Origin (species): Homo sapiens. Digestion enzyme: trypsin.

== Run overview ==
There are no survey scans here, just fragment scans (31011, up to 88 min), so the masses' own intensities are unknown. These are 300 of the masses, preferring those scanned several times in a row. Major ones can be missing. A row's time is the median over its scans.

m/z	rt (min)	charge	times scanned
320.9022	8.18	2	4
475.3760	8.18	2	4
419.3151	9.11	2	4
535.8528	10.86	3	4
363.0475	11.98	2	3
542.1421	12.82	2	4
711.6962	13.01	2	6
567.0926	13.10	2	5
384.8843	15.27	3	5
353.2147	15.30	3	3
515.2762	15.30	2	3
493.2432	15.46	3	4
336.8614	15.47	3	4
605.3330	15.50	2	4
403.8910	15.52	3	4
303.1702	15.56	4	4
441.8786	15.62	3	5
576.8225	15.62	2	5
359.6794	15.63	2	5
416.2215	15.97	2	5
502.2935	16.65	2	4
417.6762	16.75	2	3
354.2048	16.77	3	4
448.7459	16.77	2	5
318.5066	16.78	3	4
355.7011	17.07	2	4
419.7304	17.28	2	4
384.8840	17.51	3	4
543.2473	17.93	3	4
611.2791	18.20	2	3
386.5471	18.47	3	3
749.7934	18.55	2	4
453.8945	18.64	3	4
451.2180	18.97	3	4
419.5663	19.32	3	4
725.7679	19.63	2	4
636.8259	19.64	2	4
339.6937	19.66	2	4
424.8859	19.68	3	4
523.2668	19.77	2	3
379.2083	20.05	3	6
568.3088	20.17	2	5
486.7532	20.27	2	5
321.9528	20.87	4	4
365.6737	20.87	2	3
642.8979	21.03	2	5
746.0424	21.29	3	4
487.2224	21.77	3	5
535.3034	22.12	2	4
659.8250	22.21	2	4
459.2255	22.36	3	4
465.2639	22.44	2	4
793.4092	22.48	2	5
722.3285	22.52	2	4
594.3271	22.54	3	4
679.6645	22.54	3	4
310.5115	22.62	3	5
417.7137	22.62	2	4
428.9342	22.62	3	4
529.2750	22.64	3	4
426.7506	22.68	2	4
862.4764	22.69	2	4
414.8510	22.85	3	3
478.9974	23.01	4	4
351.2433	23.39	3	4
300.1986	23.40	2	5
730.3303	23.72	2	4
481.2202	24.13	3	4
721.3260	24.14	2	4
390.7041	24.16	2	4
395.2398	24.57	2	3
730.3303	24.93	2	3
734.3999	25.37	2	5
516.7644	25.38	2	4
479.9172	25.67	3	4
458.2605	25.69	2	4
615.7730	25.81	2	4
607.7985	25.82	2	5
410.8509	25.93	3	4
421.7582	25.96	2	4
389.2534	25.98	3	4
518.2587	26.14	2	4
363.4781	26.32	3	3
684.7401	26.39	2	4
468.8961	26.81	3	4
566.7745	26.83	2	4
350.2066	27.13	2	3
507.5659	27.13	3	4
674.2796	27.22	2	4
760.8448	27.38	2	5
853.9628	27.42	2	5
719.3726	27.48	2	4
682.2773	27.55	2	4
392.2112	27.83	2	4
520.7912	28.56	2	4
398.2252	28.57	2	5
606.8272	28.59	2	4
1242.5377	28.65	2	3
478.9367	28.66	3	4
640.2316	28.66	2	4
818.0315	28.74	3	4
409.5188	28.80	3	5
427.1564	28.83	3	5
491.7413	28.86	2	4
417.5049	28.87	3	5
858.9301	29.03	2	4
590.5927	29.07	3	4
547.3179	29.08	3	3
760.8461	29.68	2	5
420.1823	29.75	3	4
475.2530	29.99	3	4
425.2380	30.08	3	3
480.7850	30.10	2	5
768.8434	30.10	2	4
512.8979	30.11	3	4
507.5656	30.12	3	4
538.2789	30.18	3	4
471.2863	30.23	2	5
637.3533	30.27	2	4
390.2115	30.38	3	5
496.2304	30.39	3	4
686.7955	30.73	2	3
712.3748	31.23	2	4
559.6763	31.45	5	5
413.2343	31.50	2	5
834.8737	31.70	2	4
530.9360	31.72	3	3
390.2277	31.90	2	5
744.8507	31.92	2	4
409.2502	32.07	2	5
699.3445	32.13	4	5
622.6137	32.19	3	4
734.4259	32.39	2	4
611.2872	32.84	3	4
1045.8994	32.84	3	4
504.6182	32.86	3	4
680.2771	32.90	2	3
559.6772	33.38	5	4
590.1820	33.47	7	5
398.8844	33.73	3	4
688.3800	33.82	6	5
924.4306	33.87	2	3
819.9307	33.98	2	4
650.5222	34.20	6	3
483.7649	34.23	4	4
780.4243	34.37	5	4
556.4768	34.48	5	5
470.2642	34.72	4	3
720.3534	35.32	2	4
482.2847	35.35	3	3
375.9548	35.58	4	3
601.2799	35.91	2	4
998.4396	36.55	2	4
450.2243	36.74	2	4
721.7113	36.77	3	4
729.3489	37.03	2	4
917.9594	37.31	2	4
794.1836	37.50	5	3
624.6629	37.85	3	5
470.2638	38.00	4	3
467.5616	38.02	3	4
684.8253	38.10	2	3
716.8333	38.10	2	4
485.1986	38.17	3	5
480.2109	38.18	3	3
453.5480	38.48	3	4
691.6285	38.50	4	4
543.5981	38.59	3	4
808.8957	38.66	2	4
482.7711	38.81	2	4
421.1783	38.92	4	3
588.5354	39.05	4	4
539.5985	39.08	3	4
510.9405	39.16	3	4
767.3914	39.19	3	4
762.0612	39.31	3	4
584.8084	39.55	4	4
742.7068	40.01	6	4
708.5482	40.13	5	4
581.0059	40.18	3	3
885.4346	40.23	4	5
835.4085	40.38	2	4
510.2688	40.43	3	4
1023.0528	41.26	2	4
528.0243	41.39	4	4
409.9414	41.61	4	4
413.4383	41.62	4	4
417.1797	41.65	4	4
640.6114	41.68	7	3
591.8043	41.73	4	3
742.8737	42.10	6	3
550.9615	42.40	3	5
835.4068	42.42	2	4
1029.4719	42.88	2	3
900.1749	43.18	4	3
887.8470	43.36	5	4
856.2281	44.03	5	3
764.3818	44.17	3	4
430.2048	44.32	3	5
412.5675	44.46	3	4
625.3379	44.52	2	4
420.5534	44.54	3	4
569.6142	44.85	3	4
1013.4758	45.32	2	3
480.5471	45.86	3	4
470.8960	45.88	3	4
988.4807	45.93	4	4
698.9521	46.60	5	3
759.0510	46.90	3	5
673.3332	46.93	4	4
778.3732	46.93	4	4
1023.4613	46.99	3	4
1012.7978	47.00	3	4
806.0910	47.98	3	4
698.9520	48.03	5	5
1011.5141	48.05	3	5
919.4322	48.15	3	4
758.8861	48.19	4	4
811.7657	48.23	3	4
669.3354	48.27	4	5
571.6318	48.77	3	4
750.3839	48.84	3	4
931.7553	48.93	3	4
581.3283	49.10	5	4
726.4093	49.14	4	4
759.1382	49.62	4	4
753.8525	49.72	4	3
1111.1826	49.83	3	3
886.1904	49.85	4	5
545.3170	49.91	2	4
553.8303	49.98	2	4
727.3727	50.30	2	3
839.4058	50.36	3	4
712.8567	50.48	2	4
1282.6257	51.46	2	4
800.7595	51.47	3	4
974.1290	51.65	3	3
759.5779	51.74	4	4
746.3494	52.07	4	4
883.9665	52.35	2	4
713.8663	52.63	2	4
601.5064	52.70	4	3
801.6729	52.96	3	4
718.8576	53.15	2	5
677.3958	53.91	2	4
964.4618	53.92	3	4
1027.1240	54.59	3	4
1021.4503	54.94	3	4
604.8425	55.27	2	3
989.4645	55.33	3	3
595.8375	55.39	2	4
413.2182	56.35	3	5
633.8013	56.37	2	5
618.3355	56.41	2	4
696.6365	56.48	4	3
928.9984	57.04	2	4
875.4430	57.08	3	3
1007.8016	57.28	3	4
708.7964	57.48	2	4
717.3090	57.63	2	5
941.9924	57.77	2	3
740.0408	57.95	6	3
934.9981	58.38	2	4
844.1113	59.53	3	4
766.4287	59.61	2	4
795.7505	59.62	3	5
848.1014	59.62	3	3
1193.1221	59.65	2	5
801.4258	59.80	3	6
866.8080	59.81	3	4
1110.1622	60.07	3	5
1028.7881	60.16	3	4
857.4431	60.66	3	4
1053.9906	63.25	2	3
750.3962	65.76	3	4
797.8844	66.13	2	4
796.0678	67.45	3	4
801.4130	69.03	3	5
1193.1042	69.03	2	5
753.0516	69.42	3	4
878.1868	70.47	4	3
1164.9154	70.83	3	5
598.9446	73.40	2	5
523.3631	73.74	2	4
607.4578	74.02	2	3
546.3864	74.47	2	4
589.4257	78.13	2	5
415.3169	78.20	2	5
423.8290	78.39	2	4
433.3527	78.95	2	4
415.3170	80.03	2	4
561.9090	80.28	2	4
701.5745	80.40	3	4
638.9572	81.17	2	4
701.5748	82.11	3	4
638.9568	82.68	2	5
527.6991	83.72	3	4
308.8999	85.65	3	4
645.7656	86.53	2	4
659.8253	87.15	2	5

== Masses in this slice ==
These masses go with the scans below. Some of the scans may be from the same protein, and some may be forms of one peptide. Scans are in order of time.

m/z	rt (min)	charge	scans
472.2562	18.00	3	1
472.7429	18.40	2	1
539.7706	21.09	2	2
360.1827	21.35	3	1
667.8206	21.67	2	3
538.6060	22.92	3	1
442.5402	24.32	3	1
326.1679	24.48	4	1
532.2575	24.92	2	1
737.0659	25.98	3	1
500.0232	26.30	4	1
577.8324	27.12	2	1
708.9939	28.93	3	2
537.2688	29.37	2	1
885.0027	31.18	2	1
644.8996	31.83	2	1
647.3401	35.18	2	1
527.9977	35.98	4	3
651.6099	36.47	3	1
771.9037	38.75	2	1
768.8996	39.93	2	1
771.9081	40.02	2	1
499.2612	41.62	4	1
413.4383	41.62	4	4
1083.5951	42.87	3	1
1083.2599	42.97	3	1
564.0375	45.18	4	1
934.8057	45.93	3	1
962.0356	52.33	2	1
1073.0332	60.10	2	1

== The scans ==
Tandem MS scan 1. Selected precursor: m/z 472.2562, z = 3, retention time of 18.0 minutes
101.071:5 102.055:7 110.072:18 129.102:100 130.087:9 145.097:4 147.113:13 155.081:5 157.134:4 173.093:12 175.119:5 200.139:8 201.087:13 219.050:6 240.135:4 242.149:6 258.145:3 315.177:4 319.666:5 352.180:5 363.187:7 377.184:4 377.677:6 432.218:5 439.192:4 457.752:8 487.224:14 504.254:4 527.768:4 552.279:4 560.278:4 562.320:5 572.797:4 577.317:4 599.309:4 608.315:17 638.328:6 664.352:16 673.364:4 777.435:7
Identified fragments: 102.055 -> imm E; 110.072 -> imm H; 129.102 -> y1-H2O; 130.087 -> y1-NH3; 147.113 -> y1; 173.093 -> y3-H2O^2+; 200.139 -> b2; 258.145 -> y2-H2O; 319.666 -> b6^2+; 363.187 -> y3; 439.192 -> internal ATEH; 457.752 -> y8^2+; 572.797 -> y10^2+; 577.317 -> y5; 599.309 -> y11-H2O^2+; 608.315 -> y11^2+; 638.328 -> b6; 664.352 -> y6; 777.435 -> y7
Best candidate: AKATEHLSTLSEK (confidence 0.99)

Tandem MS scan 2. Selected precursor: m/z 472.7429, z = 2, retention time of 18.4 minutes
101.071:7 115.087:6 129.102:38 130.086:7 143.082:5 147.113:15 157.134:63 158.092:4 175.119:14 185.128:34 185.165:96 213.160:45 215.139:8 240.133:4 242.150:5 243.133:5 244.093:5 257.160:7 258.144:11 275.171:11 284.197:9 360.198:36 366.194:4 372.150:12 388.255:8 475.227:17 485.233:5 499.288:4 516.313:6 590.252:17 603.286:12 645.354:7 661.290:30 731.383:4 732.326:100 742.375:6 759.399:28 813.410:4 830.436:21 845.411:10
Identified fragments: 101.071 -> imm Q; 115.087 -> internal AA-CO; 143.082 -> internal AA; 157.134 -> internal LA-CO; 158.092 -> y1-NH3; 175.119 -> y1; 185.128 -> internal LA; 185.165 -> a2; 213.160 -> b2; 244.093 -> internal DQ; 284.197 -> b3; 360.198 -> y3; 475.227 -> y4; 590.252 -> y5; 661.290 -> y6; 732.326 -> y7; 845.411 -> y8
Best candidate: VLAADDQGR (confidence 0.99)

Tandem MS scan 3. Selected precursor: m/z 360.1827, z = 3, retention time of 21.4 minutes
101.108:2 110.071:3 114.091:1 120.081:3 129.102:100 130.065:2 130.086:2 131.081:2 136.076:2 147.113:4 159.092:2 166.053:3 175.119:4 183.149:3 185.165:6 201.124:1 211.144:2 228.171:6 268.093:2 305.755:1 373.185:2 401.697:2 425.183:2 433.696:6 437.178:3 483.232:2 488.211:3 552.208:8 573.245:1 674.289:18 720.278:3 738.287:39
Identified fragments: 101.108 -> imm K; 159.092 -> imm W; 166.053 -> y1; 185.165 -> a2; 268.093 -> y4-NH3^2+; 373.185 -> y3-CH4SO; 401.697 -> y6-CH4SO^2+; 425.183 -> y6-NH3^2+; 433.696 -> y6^2+; 437.178 -> y3; 483.232 -> y7^2+; 488.211 -> y4-CH4SO; 552.208 -> y4; 573.245 -> internal WDRD; 674.289 -> y5-CH4SO; 720.278 -> y5-H2O; 738.287 -> y5
Best candidate: IVKWDRDM(ox) (confidence 0.99)

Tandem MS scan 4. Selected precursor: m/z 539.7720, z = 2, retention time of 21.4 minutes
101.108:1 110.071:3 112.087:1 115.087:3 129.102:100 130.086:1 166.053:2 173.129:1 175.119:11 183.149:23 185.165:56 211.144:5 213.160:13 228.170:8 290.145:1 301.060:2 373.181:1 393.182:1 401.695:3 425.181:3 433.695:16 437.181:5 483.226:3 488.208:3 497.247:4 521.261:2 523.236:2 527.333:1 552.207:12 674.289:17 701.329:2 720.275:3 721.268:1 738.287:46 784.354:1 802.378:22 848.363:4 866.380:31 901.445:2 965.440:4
Same neutral mass as scan 3, in a different charge state and at about the same time. Shared peaks include scan 3's y1, y3, y4, y5, y6^2+ and y7^2+.
Identified fragments: 101.108 -> imm K; 112.087 -> imm R-NH3; 166.053 -> y1; 185.165 -> a2; 213.160 -> b2; 228.170 -> internal VK; 373.181 -> y3-CH4SO; 401.695 -> y6-CH4SO^2+; 425.181 -> y6-NH3^2+; 433.695 -> y6^2+; 437.181 -> y3; 483.226 -> y7^2+; 488.208 -> y4-CH4SO; 527.333 -> b4; 552.207 -> y4; 674.289 -> y5-CH4SO; 720.275 -> y5-H2O; 738.287 -> y5; 802.378 -> y6-CH4SO; 848.363 -> y6-H2O; 866.380 -> y6
Best candidate: IVKWDRDM(ox) (confidence 0.99)

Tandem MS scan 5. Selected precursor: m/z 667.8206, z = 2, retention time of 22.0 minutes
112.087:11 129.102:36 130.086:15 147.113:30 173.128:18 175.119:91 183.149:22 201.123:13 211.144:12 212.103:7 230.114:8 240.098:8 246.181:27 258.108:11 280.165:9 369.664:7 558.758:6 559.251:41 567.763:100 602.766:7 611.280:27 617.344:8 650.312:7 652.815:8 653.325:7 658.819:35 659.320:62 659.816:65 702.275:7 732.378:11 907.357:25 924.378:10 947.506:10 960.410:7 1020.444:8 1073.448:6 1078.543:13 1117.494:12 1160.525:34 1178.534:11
Identified fragments: 112.087 -> imm R-NH3; 173.128 -> a2; 175.119 -> y1; 183.149 -> internal PL-CO; 201.123 -> b2; 211.144 -> internal PL; 280.165 -> b3-H2O; 369.664 -> y5^2+; 558.758 -> y9-H2O^2+; 559.251 -> y9-NH3^2+; 567.763 -> y9^2+; 602.766 -> y10-NH3^2+; 611.280 -> y10^2+; 658.819 -> precursor-H2O^2+; 907.357 -> y7-NH3; 924.378 -> y7; 1020.444 -> y8-NH3; 1117.494 -> y9-NH3; 1160.525 -> b10
Best candidate: LSPLGEEM(diox)RDR (confidence 0.85)

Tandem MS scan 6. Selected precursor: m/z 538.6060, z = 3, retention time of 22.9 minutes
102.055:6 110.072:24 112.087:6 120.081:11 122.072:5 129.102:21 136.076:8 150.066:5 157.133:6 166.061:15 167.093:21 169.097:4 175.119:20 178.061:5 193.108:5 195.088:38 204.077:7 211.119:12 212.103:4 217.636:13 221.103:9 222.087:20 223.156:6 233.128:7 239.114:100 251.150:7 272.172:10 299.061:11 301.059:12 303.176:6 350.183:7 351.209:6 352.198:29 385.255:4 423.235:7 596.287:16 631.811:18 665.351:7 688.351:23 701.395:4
Identified fragments: 102.055 -> imm E; 110.072 -> imm H; 112.087 -> imm R-NH3; 136.076 -> imm Y; 169.097 -> internal AP; 175.119 -> y1; 211.119 -> a2; 221.103 -> b2-H2O; 223.156 -> internal HL-CO; 239.114 -> b2; 251.150 -> internal HL; 303.176 -> y2; 351.209 -> y5^2+; 352.198 -> b3; 423.235 -> b4; 596.287 -> y9^2+; 631.811 -> y10^2+; 688.351 -> y11^2+
Best candidate: THLAPYS(fo)DELRQR (confidence 0.85)

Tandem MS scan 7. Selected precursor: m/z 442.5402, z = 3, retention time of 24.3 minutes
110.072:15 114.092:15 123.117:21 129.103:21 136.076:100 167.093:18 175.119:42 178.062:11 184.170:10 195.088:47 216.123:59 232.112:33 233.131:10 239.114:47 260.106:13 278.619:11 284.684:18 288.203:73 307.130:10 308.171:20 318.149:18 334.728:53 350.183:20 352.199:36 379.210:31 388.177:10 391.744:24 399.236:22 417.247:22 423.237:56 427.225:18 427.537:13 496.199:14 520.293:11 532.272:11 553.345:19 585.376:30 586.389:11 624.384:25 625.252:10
Against scan 6, this peptide measures about 288.20 Da lighter. Recurring here: scan 6's b2, b3, b4 and y1.
Identified fragments: 110.072 -> imm H; 136.076 -> imm Y; 175.119 -> y1; 239.114 -> b2; 278.619 -> y4^2+; 288.203 -> y2; 352.199 -> b3; 399.236 -> y3-H2O; 417.247 -> y3; 423.237 -> b4; 520.293 -> b5; 625.252 -> y5-H2O
Best candidate: THLAPYSDELR, carrying an aluminium ion in place of three protons (+23.958 Da) at an undetermined site (confidence 0.90)

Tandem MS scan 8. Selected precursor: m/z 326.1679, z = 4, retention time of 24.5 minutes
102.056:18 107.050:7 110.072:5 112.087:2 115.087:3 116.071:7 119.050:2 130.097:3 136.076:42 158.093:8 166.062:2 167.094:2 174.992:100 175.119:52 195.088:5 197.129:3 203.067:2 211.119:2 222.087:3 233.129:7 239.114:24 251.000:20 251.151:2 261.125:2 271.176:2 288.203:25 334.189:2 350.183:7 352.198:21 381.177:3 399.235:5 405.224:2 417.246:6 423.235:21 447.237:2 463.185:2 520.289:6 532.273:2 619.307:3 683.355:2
Compared with scan 7, the neutral mass is about 23.96 Da lighter. The peaks in common include scan 7's b2, b3, b4, b5, y1, y2 and y3.
Identified fragments: 102.056 -> imm E; 110.072 -> imm H; 112.087 -> imm R-NH3; 136.076 -> imm Y; 158.093 -> y1-NH3; 175.119 -> y1; 203.067 -> internal SD; 211.119 -> a2; 233.129 -> internal PY-CO; 239.114 -> b2; 251.151 -> internal HL; 261.125 -> internal PY; 271.176 -> y2-NH3; 288.203 -> y2; 334.189 -> b3-H2O; 352.198 -> b3; 399.235 -> y3-H2O; 405.224 -> b4-H2O; 417.246 -> y3; 423.235 -> b4; 463.185 -> internal PYSD; 520.289 -> b5; 532.273 -> y4; 619.307 -> y5; 683.355 -> b6
Best candidate: THLAPYSDELR (confidence 0.99)

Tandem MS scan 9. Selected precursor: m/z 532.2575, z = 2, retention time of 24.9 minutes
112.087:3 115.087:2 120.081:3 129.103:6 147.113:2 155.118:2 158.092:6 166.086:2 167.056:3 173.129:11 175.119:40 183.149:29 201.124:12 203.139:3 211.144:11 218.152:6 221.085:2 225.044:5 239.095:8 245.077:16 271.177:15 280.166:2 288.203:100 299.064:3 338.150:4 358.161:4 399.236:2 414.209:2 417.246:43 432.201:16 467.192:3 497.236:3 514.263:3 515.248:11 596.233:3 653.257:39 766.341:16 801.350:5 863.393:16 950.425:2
Against scan 5, the neutral mass is about 271.13 Da lighter. The peaks in common include that scan's b2 and y1. Moved by the same mass, divided by the ion's charge: scan 5's y7 to 653.257 (y5 here), y9^2+ to 432.201 (y7^2+ here).
Identified fragments: 112.087 -> imm R-NH3; 158.092 -> y1-NH3; 173.129 -> a2; 175.119 -> y1; 201.124 -> b2; 280.166 -> b3-H2O; 338.150 -> y2; 432.201 -> y7^2+; 467.192 -> y3; 596.233 -> y4; 653.257 -> y5; 766.341 -> y6; 863.393 -> y7; 950.425 -> y8
Best candidate: LSPLGEEM(diox)R (confidence 0.90)

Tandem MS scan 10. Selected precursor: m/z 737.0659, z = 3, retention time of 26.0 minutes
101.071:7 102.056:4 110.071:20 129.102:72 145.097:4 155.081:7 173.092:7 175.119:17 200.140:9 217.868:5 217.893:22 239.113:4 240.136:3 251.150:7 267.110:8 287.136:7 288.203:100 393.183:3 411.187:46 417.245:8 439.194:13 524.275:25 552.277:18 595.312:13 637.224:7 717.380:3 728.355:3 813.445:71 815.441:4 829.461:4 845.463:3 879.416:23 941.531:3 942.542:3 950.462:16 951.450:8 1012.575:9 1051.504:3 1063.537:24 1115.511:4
Identified fragments: 102.056 -> imm E; 110.071 -> imm H; 145.097 -> a2; 155.081 -> b2-H2O; 173.092 -> b2; 175.119 -> y1; 200.140 -> internal KA; 239.113 -> internal EH-CO; 251.150 -> internal HL; 267.110 -> internal EH; 288.203 -> y2; 439.194 -> b4; 552.277 -> b5; 813.445 -> y7; 829.461 -> y15^2+; 1012.575 -> y9; 1051.504 -> b10-H2O
Best candidate: ATEHLSTLSEKAKPALEDLR (confidence 0.90)

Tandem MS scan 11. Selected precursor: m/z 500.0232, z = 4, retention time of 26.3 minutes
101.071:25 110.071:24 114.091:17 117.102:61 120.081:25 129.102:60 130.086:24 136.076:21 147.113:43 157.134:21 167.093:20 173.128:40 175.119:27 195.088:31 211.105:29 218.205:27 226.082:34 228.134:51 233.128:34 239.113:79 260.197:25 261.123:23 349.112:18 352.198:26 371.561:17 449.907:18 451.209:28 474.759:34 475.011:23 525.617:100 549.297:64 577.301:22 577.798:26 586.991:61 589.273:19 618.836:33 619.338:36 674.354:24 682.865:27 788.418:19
Identified fragments: 101.071 -> imm Q; 110.071 -> imm H; 136.076 -> imm Y; 175.119 -> y1; 239.113 -> b2; 352.198 -> b3; 371.561 -> y9^3+; 474.759 -> y16^4+; 475.011 -> y16^4+ isotope; 525.617 -> y13^3+; 549.297 -> y14^3+; 586.991 -> y15^3+
Best candidate: THLAPYSDELRQRLAAR (confidence 0.30)

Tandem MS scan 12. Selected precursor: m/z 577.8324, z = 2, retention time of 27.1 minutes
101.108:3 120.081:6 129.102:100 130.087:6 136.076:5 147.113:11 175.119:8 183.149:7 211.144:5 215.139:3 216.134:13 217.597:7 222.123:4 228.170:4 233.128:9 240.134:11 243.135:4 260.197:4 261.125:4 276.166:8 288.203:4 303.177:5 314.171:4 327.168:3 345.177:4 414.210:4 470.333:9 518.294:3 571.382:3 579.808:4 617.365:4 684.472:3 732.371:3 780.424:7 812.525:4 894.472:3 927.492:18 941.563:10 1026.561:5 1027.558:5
Identified fragments: 101.108 -> a1; 120.081 -> imm F; 136.076 -> imm Y; 175.119 -> y1; 211.144 -> b2-NH3; 228.170 -> b2; 276.166 -> y2; 518.294 -> y4; 617.365 -> y5; 780.424 -> y6; 927.492 -> y7; 1026.561 -> y8; 1027.558 -> y8 isotope
Best candidate: KVFYVIETR (confidence 0.99)

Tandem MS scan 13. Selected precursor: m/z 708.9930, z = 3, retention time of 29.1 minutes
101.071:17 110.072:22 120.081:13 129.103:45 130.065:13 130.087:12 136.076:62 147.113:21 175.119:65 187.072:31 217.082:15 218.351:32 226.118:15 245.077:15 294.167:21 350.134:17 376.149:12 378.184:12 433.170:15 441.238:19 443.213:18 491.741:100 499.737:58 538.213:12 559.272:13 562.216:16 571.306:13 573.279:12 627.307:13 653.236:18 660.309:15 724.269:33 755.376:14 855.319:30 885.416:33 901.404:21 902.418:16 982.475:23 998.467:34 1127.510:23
Identified fragments: 101.071 -> imm Q; 120.081 -> imm F; 175.119 -> y1; 443.213 -> b7^2+; 491.741 -> b8^2+; 885.416 -> b7; 901.404 -> b14-H2O^2+; 982.475 -> b8; 998.467 -> y15^2+
Best candidate: EAQKWNQPWLEFDM(ox)MR (confidence 0.45) / EAQKWNQPWLEFDMM(ox)R (confidence 0.35)

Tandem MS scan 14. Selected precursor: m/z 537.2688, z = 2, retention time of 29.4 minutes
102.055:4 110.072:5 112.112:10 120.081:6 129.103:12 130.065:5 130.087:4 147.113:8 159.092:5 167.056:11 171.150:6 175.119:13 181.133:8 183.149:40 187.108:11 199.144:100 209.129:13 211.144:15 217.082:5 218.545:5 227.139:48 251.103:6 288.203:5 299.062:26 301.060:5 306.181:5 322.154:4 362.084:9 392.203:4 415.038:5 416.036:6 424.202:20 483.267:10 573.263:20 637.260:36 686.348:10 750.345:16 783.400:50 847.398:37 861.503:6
Identified fragments: 102.055 -> imm E; 112.112 -> a1; 175.119 -> y1; 183.149 -> internal PL-CO; 199.144 -> a2; 209.129 -> b2-H2O; 211.144 -> internal PL; 227.139 -> b2; 306.181 -> b3-H2O; 322.154 -> y2; 392.203 -> y7-CH4SO^2+; 424.202 -> y7^2+; 573.263 -> y5-CH4SO; 637.260 -> y5; 686.348 -> y6-CH4SO; 750.345 -> y6; 783.400 -> y7-CH4SO; 847.398 -> y7
Best candidate: (+26)-LSPLGEEM(ox)R (confidence 0.85)

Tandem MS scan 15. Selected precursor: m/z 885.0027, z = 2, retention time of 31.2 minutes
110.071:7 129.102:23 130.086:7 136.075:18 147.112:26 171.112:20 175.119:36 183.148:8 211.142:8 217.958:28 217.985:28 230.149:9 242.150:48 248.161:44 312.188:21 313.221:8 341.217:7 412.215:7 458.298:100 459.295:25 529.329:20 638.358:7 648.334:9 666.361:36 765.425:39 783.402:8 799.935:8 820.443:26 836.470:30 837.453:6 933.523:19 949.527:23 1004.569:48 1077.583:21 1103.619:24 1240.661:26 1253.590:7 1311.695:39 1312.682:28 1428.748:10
Identified fragments: 110.071 -> imm H; 129.102 -> y1-H2O; 130.086 -> y1-NH3; 136.075 -> imm Y; 147.112 -> y1; 171.112 -> b2; 183.148 -> internal PL-CO; 211.142 -> internal PL; 230.149 -> y2-H2O; 242.150 -> b3; 248.161 -> y2; 312.188 -> internal PLT; 313.221 -> a4; 341.217 -> b4; 458.298 -> y4; 529.329 -> y5; 638.358 -> a7; 648.334 -> b7-H2O; 666.361 -> b7; 765.425 -> b8; 799.935 -> y16^2+; 820.443 -> y8; 836.470 -> b9; 933.523 -> y9; 949.527 -> b10; 1004.569 -> y10; 1077.583 -> b12; 1103.619 -> y11; 1240.661 -> b13; 1311.695 -> b14
Best candidate: VAAVSTHVALGAYAPLTK (confidence 0.99)

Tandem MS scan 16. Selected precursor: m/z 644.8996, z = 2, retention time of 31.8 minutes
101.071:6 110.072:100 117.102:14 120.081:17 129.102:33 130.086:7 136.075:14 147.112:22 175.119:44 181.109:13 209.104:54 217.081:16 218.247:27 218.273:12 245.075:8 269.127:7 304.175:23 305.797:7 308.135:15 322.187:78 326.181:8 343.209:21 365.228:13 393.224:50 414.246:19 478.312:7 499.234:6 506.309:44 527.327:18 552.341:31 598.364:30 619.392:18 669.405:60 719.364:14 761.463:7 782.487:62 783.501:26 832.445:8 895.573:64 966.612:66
Identified fragments: 110.072 -> imm H; 175.119 -> y1; 181.109 -> internal AH-CO; 209.104 -> internal AH; 304.175 -> b3-H2O; 322.187 -> b3; 326.181 -> y3-NH3; 343.209 -> y3; 365.228 -> a4; 393.224 -> b4; 414.246 -> y4; 478.312 -> a5; 506.309 -> b5; 527.327 -> y5; 552.341 -> y11^2+; 598.364 -> y6; 619.392 -> b6; 669.405 -> y7; 761.463 -> b8; 782.487 -> y8; 895.573 -> y9; 966.612 -> y10
Best candidate: LAHALLAALAPAR at M+1 (confidence 0.99)

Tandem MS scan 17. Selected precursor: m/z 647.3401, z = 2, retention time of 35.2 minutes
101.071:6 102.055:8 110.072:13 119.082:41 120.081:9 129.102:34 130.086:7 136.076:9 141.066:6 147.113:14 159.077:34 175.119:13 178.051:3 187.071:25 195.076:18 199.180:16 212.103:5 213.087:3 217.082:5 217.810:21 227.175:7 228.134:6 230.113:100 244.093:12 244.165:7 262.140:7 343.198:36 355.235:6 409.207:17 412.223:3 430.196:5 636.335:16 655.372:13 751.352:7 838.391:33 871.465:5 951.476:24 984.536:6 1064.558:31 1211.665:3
Identified fragments: 101.071 -> imm Q; 120.081 -> imm F; 129.102 -> y1-H2O; 130.086 -> y1-NH3; 147.113 -> y1; 199.180 -> internal LI-CO; 212.103 -> b2-H2O; 213.087 -> b2-NH3; 227.175 -> internal LI; 228.134 -> internal GGI; 230.113 -> b2; 262.140 -> y2; 343.198 -> b3; 355.235 -> internal QLI; 409.207 -> y3; 636.335 -> y6; 751.352 -> y7; 838.391 -> y8; 951.476 -> y9; 1064.558 -> y10
Best candidate: TQLISDGGIFDK (confidence 0.99)

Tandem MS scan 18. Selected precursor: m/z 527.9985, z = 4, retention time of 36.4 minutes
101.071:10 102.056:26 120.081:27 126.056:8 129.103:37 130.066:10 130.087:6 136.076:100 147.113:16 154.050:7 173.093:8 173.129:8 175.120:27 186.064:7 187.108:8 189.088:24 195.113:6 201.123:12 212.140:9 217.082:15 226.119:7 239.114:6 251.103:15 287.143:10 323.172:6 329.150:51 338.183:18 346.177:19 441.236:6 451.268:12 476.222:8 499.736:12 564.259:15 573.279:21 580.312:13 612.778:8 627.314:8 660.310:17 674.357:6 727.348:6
Identified fragments: 101.071 -> imm Q; 102.056 -> a1; 120.081 -> imm F; 173.093 -> a2; 175.120 -> y1; 329.150 -> b3; 564.259 -> y8^2+; 612.778 -> y9^2+
Best candidate: EAQKWNQPWLEFDMMR (confidence 0.55)

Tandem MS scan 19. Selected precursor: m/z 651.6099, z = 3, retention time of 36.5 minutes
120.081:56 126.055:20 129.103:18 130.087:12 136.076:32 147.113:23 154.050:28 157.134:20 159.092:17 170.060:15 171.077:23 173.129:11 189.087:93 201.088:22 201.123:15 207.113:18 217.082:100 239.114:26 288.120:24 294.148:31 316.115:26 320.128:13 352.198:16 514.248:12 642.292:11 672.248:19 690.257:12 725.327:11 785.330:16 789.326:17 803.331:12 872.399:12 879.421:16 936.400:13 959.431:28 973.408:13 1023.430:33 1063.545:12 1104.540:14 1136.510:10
Identified fragments: -
Best candidate: not identified

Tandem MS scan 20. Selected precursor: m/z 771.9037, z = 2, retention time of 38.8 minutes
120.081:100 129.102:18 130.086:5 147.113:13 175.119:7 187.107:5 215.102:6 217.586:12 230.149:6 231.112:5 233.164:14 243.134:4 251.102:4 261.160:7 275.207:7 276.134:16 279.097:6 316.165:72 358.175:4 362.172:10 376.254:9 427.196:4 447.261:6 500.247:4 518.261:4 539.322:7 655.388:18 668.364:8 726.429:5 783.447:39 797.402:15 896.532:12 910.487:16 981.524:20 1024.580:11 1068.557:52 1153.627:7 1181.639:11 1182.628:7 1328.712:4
Identified fragments: 120.081 -> imm F; 129.102 -> y1-H2O; 130.086 -> y1-NH3; 147.113 -> y1; 187.107 -> a2; 215.102 -> b2; 230.149 -> internal TK; 233.164 -> internal FL-CO; 243.134 -> internal LE; 261.160 -> internal FL; 275.207 -> y2; 362.172 -> b3; 376.254 -> y3; 539.322 -> y4; 668.364 -> y5; 797.402 -> y6; 910.487 -> y7; 981.524 -> y8; 1068.557 -> y9; 1181.639 -> y10; 1328.712 -> y11
Best candidate: VS(fo)FLSALEEYTKK (confidence 0.50) / (fo)-VSFLSALEEYTKK (confidence 0.35)

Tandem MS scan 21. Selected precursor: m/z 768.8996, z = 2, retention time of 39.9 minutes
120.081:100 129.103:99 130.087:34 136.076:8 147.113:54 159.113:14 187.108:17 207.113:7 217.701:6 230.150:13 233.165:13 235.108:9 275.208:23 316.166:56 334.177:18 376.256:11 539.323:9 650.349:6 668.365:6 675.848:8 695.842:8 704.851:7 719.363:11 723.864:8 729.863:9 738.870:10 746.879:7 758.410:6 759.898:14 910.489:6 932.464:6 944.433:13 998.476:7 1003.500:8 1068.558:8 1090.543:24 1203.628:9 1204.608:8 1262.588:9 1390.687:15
Identified fragments: 120.081 -> imm F; 129.103 -> y1-H2O; 130.087 -> y1-NH3; 136.076 -> imm Y; 147.113 -> y1; 159.113 -> a2; 187.108 -> b2; 207.113 -> internal SF-CO; 230.150 -> internal TK; 235.108 -> internal SF; 275.208 -> y2; 316.166 -> b3-H2O; 334.177 -> b3; 376.256 -> y3; 539.323 -> y4; 650.349 -> y5-H2O; 668.365 -> y5; 675.848 -> y11^2+; 695.842 -> b12^2+; 719.363 -> y12^2+; 759.898 -> precursor-H2O^2+; 932.464 -> y7; 998.476 -> b9; 1003.500 -> y8; 1090.543 -> y9; 1203.628 -> y10; 1262.588 -> b11; 1390.687 -> b12
Best candidate: VSFLSALEEYTKK plus a sodium ion in place of a proton (+21.982 Da), site not determined (confidence 0.90)

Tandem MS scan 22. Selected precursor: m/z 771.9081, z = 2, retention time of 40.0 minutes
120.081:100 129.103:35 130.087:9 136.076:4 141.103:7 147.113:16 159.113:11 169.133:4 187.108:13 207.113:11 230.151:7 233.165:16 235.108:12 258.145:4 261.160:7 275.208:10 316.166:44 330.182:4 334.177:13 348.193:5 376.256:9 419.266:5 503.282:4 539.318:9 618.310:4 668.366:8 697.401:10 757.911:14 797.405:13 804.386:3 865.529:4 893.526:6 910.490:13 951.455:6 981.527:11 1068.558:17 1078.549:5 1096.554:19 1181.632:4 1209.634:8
Compared with scan 21, the neutral mass is about 6.02 Da heavier. Recurring here: that scan's b2, b3, y1, y2, y3, y4 and y5. Moved by the same mass: scan 21's y9 to 1096.554, y10 to 1209.634.
Identified fragments: 120.081 -> imm F; 129.103 -> y1-H2O; 130.087 -> y1-NH3; 136.076 -> imm Y; 147.113 -> y1; 159.113 -> a2; 187.108 -> b2; 207.113 -> internal SF-CO; 230.151 -> internal TK; 233.165 -> internal FL-CO; 235.108 -> internal SF; 261.160 -> internal FL; 275.208 -> y2; 316.166 -> b3-H2O; 330.182 -> internal SFL-H2O; 334.177 -> b3; 348.193 -> internal SFL; 376.256 -> y3; 539.318 -> y4; 668.366 -> y5; 797.405 -> y6; 910.490 -> y7; 981.527 -> y8; 1078.549 -> y9-H2O; 1096.554 -> y9; 1209.634 -> y10
Best candidate: VSFLS(fo)ALEEYTKK (confidence 0.90)

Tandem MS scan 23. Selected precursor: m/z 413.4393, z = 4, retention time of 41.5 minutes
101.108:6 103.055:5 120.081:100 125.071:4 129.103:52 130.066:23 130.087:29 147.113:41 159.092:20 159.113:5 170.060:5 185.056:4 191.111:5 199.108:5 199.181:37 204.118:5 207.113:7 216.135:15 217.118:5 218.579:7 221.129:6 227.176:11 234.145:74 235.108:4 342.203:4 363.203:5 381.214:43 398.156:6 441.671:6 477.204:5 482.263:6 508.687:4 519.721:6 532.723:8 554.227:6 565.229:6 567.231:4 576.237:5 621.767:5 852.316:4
Identified fragments: 101.108 -> a1; 129.103 -> y1-H2O; 130.087 -> y1-NH3; 147.113 -> y1; 199.108 -> b2-NH3; 216.135 -> b2; 217.118 -> y2-NH3; 234.145 -> y2; 621.767 -> b11^2+
Best candidate: KSSYM(ox)QDSAIDSSSK at M+1 (confidence 0.75)

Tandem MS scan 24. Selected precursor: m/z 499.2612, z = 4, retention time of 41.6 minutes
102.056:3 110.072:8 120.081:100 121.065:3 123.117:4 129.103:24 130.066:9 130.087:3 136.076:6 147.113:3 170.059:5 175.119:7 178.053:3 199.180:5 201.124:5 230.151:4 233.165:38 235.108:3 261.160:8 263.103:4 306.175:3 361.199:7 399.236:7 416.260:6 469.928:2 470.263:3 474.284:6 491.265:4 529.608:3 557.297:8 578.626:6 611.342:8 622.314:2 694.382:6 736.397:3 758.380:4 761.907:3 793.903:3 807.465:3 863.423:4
Identified fragments: 102.056 -> imm E; 110.072 -> imm H; 120.081 -> imm F; 175.119 -> y1; 230.151 -> internal TK; 233.165 -> a2; 235.108 -> internal FD-CO; 261.160 -> b2; 263.103 -> internal FD; 306.175 -> y4^2+; 361.199 -> y2; 474.284 -> y3; 491.265 -> y11^3+; 529.608 -> y12^3+; 557.297 -> y8^2+; 578.626 -> y13^3+; 611.342 -> y4; 694.382 -> y5-CH4SO; 736.397 -> y11^2+; 758.380 -> y5; 761.907 -> y12-CH4SO^2+; 793.903 -> y12^2+; 807.465 -> y6-CH4SO; 863.423 -> b7-H2O
Best candidate: FLFDTKEEILM(ox)HLWR (confidence 0.99)

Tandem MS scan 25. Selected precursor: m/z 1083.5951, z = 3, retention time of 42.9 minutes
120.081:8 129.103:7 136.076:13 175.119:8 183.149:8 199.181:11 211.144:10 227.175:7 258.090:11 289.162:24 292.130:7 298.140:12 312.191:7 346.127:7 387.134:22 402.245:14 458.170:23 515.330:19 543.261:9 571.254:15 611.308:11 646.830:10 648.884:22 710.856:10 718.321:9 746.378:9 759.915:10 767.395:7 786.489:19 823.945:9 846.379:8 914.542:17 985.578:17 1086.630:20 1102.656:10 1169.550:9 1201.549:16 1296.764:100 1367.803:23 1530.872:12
Identified fragments: 136.076 -> imm Y; 175.119 -> y1; 183.149 -> internal LP-CO; 199.181 -> a2; 211.144 -> internal LP; 227.175 -> b2; 289.162 -> y2; 292.130 -> internal GAY; 312.191 -> internal PLT; 346.127 -> internal SEE; 402.245 -> y3; 515.330 -> y4; 648.884 -> y12^2+; 759.915 -> b15^2+; 786.489 -> y7; 823.945 -> b17^2+; 914.542 -> y8; 985.578 -> y9; 1086.630 -> y10; 1102.656 -> b11; 1296.764 -> y12; 1367.803 -> y13; 1530.872 -> y14
Best candidate: LLPAAVHSVTLSEEAAGAYAPLTAQGTILINR at M+1 (confidence 0.90)

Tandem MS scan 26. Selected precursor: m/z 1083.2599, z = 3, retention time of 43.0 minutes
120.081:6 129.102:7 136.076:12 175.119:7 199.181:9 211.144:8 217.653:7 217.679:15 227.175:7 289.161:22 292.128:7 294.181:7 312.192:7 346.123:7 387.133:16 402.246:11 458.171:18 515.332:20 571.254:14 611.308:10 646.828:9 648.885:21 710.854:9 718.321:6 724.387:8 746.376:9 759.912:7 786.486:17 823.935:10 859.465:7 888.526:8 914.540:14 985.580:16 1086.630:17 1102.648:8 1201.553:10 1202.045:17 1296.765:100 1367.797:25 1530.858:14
Identified fragments: 136.076 -> imm Y; 175.119 -> y1; 199.181 -> a2; 211.144 -> internal LP; 227.175 -> b2; 289.161 -> y2; 292.128 -> internal GAY; 294.181 -> internal PLT-H2O; 312.192 -> internal PLT; 346.123 -> internal SEE; 402.246 -> y3; 515.332 -> y4; 648.885 -> y12^2+; 724.387 -> b14^2+; 759.912 -> b15^2+; 786.486 -> y7; 823.935 -> b17^2+; 859.465 -> b18^2+; 888.526 -> b9; 914.540 -> y8; 985.580 -> y9; 1086.630 -> y10; 1102.648 -> b11; 1296.765 -> y12; 1367.797 -> y13; 1530.858 -> y14
Best candidate: LLPAAVHSVTLSEEAAGAYAPLTAQGTILINR (confidence 0.99)

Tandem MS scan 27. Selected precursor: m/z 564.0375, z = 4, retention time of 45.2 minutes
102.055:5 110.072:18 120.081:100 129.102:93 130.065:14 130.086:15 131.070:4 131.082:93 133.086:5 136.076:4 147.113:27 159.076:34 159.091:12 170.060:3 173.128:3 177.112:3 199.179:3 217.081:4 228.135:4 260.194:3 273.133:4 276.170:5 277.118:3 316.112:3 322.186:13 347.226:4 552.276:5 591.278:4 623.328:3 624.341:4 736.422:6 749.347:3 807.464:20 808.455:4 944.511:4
Identified fragments: 102.055 -> imm E; 110.072 -> imm H; 120.081 -> imm F; 129.102 -> y1-H2O; 130.086 -> y1-NH3; 131.082 -> a2; 147.113 -> y1; 159.076 -> b2; 159.091 -> imm W; 217.081 -> internal ES; 228.135 -> internal LN; 260.194 -> y2; 276.170 -> internal FK; 277.118 -> internal EF; 316.112 -> internal ADE; 322.186 -> internal HAL; 347.226 -> y3; 623.328 -> y5; 736.422 -> y6; 749.347 -> b7; 807.464 -> y7; 944.511 -> y8
Best candidate: SAFKADEFLNWHALFESIK (confidence 0.99)

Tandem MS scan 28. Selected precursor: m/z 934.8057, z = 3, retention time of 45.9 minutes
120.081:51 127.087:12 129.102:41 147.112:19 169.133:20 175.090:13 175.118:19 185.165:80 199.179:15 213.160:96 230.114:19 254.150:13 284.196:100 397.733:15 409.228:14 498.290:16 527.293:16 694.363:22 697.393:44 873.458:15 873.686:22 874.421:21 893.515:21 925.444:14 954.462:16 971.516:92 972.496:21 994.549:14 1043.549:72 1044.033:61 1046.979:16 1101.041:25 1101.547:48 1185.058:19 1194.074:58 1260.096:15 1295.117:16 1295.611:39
Identified fragments: 120.081 -> imm F; 175.118 -> y1; 185.165 -> a2; 213.160 -> b2; 284.196 -> b3; 409.228 -> y3; 694.363 -> y5; 971.516 -> y16^2+; 1043.549 -> y18^2+; 1101.041 -> y19^2+; 1101.547 -> y19^2+ isotope; 1185.058 -> y21-H2O^2+; 1194.074 -> y21^2+; 1295.117 -> y23^2+; 1295.611 -> y23^2+ isotope
Best candidate: VLAMGEDGSPTFSDVLIFLDREPHR at M+1 (confidence 0.90)

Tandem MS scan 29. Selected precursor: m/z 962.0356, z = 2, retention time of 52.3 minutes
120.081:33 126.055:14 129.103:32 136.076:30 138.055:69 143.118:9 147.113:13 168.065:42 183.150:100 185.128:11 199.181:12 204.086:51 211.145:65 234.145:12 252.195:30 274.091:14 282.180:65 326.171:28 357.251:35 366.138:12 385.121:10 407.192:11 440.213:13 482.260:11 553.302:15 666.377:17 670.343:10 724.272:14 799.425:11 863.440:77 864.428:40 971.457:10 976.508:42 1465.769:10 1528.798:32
Identified fragments: 120.081 -> imm F; 129.103 -> y1-H2O; 147.113 -> y1; 185.128 -> b2; 282.180 -> b3; 326.171 -> internal PLD; 357.251 -> y3; 440.213 -> internal PLDN; 666.377 -> internal PLDNIL; 863.440 -> y7; 976.508 -> y8; 1528.798 -> y13
Best candidate: LAPLPLDNILPFM(ox)DPLK (confidence 0.90)

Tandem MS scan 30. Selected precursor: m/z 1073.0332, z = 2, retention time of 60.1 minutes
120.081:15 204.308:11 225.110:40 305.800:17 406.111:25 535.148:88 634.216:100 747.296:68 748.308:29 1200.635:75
Identified fragments: 120.081 -> imm F; 535.148 -> b4; 634.216 -> b5; 747.296 -> b6; 1200.635 -> y10
Best candidate: C(pyrocam)DFEVLVVPWQNSSQLLK (confidence 0.40)

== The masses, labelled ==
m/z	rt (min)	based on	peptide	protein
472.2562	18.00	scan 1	AKATEHLSTLSEK	APOA1
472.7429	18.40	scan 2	VLAADDQGR	SHH
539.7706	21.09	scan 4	IVKWDRDM(ox)	B2M
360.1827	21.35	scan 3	IVKWDRDM(ox)	B2M
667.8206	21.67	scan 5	LSPLGEEM(diox)RDR	APOA1
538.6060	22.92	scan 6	THLAPYS(fo)DELRQR	APOA1
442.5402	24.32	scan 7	THLAPYSDELR, carrying an aluminium ion in place of three protons (+23.958 Da) at an undetermined site	APOA1
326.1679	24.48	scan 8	THLAPYSDELR	APOA1
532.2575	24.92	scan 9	LSPLGEEM(diox)R	APOA1
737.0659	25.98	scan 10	ATEHLSTLSEKAKPALEDLR	APOA1
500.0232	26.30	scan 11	THLAPYSDELRQRLAAR (only a guess)	APOA1, if the peptide is right
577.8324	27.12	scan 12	KVFYVIETR	SHH
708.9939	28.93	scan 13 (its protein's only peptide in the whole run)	EAQKWNQPWLEFDM(ox)MR (only a guess)	MRPL19, if the peptide is right (rests on one peptide)
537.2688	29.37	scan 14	(+26)-LSPLGEEM(ox)R	APOA1
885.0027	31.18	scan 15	VAAVSTHVALGAYAPLTK	IHH
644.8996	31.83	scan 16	LAHALLAALAPAR at M+1	SHH
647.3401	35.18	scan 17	TQLISDGGIFDK	ALOX12
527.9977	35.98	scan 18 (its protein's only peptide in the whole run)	EAQKWNQPWLEFDMMR (uncertain)	MRPL19, if the peptide is right (rests on one peptide)
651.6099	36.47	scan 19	unassigned	-
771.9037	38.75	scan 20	VS(fo)FLSALEEYTKK (site uncertain)	APOA1
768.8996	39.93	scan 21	VSFLSALEEYTKK with a sodium ion in place of a proton (+21.982 Da); the site is not settled	APOA1
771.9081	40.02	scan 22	VSFLS(fo)ALEEYTKK	APOA1
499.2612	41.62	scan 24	FLFDTKEEILM(ox)HLWR	CNDP1
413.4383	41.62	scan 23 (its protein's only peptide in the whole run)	KSSYM(ox)QDSAIDSSSK at M+1 (uncertain)	PTPN13, if the peptide is right (rests on one peptide)
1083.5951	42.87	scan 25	LLPAAVHSVTLSEEAAGAYAPLTAQGTILINR at M+1	SHH
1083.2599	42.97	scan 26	LLPAAVHSVTLSEEAAGAYAPLTAQGTILINR	SHH
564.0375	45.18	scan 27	SAFKADEFLNWHALFESIK	KRTDAP (or a close relative)
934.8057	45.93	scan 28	VLAMGEDGSPTFSDVLIFLDREPHR at M+1	IHH
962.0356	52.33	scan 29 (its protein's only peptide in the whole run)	LAPLPLDNILPFM(ox)DPLK	SCGB3A2 (rests on one peptide)
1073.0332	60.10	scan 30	C(pyrocam)DFEVLVVPWQNSSQLLK (only a guess)	CST6, if the peptide is right

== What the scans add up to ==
- Scans 1, 5, 6, 7, 8, 9, 10, 14, 20, 21 and 22: 7 peptides of Apolipoprotein A-I (APOA1, P02647). These scans cover residues 165-175, 185-197, 218-239 and 251-263 of its 267 residues. Scan 11 may belong here too.
- Scans 2, 12, 16, 25 and 26: 4 peptides of Sonic hedgehog protein (SHH, Q15465). These scans cover residues 224-232, 250-258, 327-358 and 382-394 of its 462 residues.
- Scans 15 and 28: 2 peptides of Indian hedgehog protein (IHH, Q14623). These scans cover residues 229-253 and 317-334 of its 411 residues.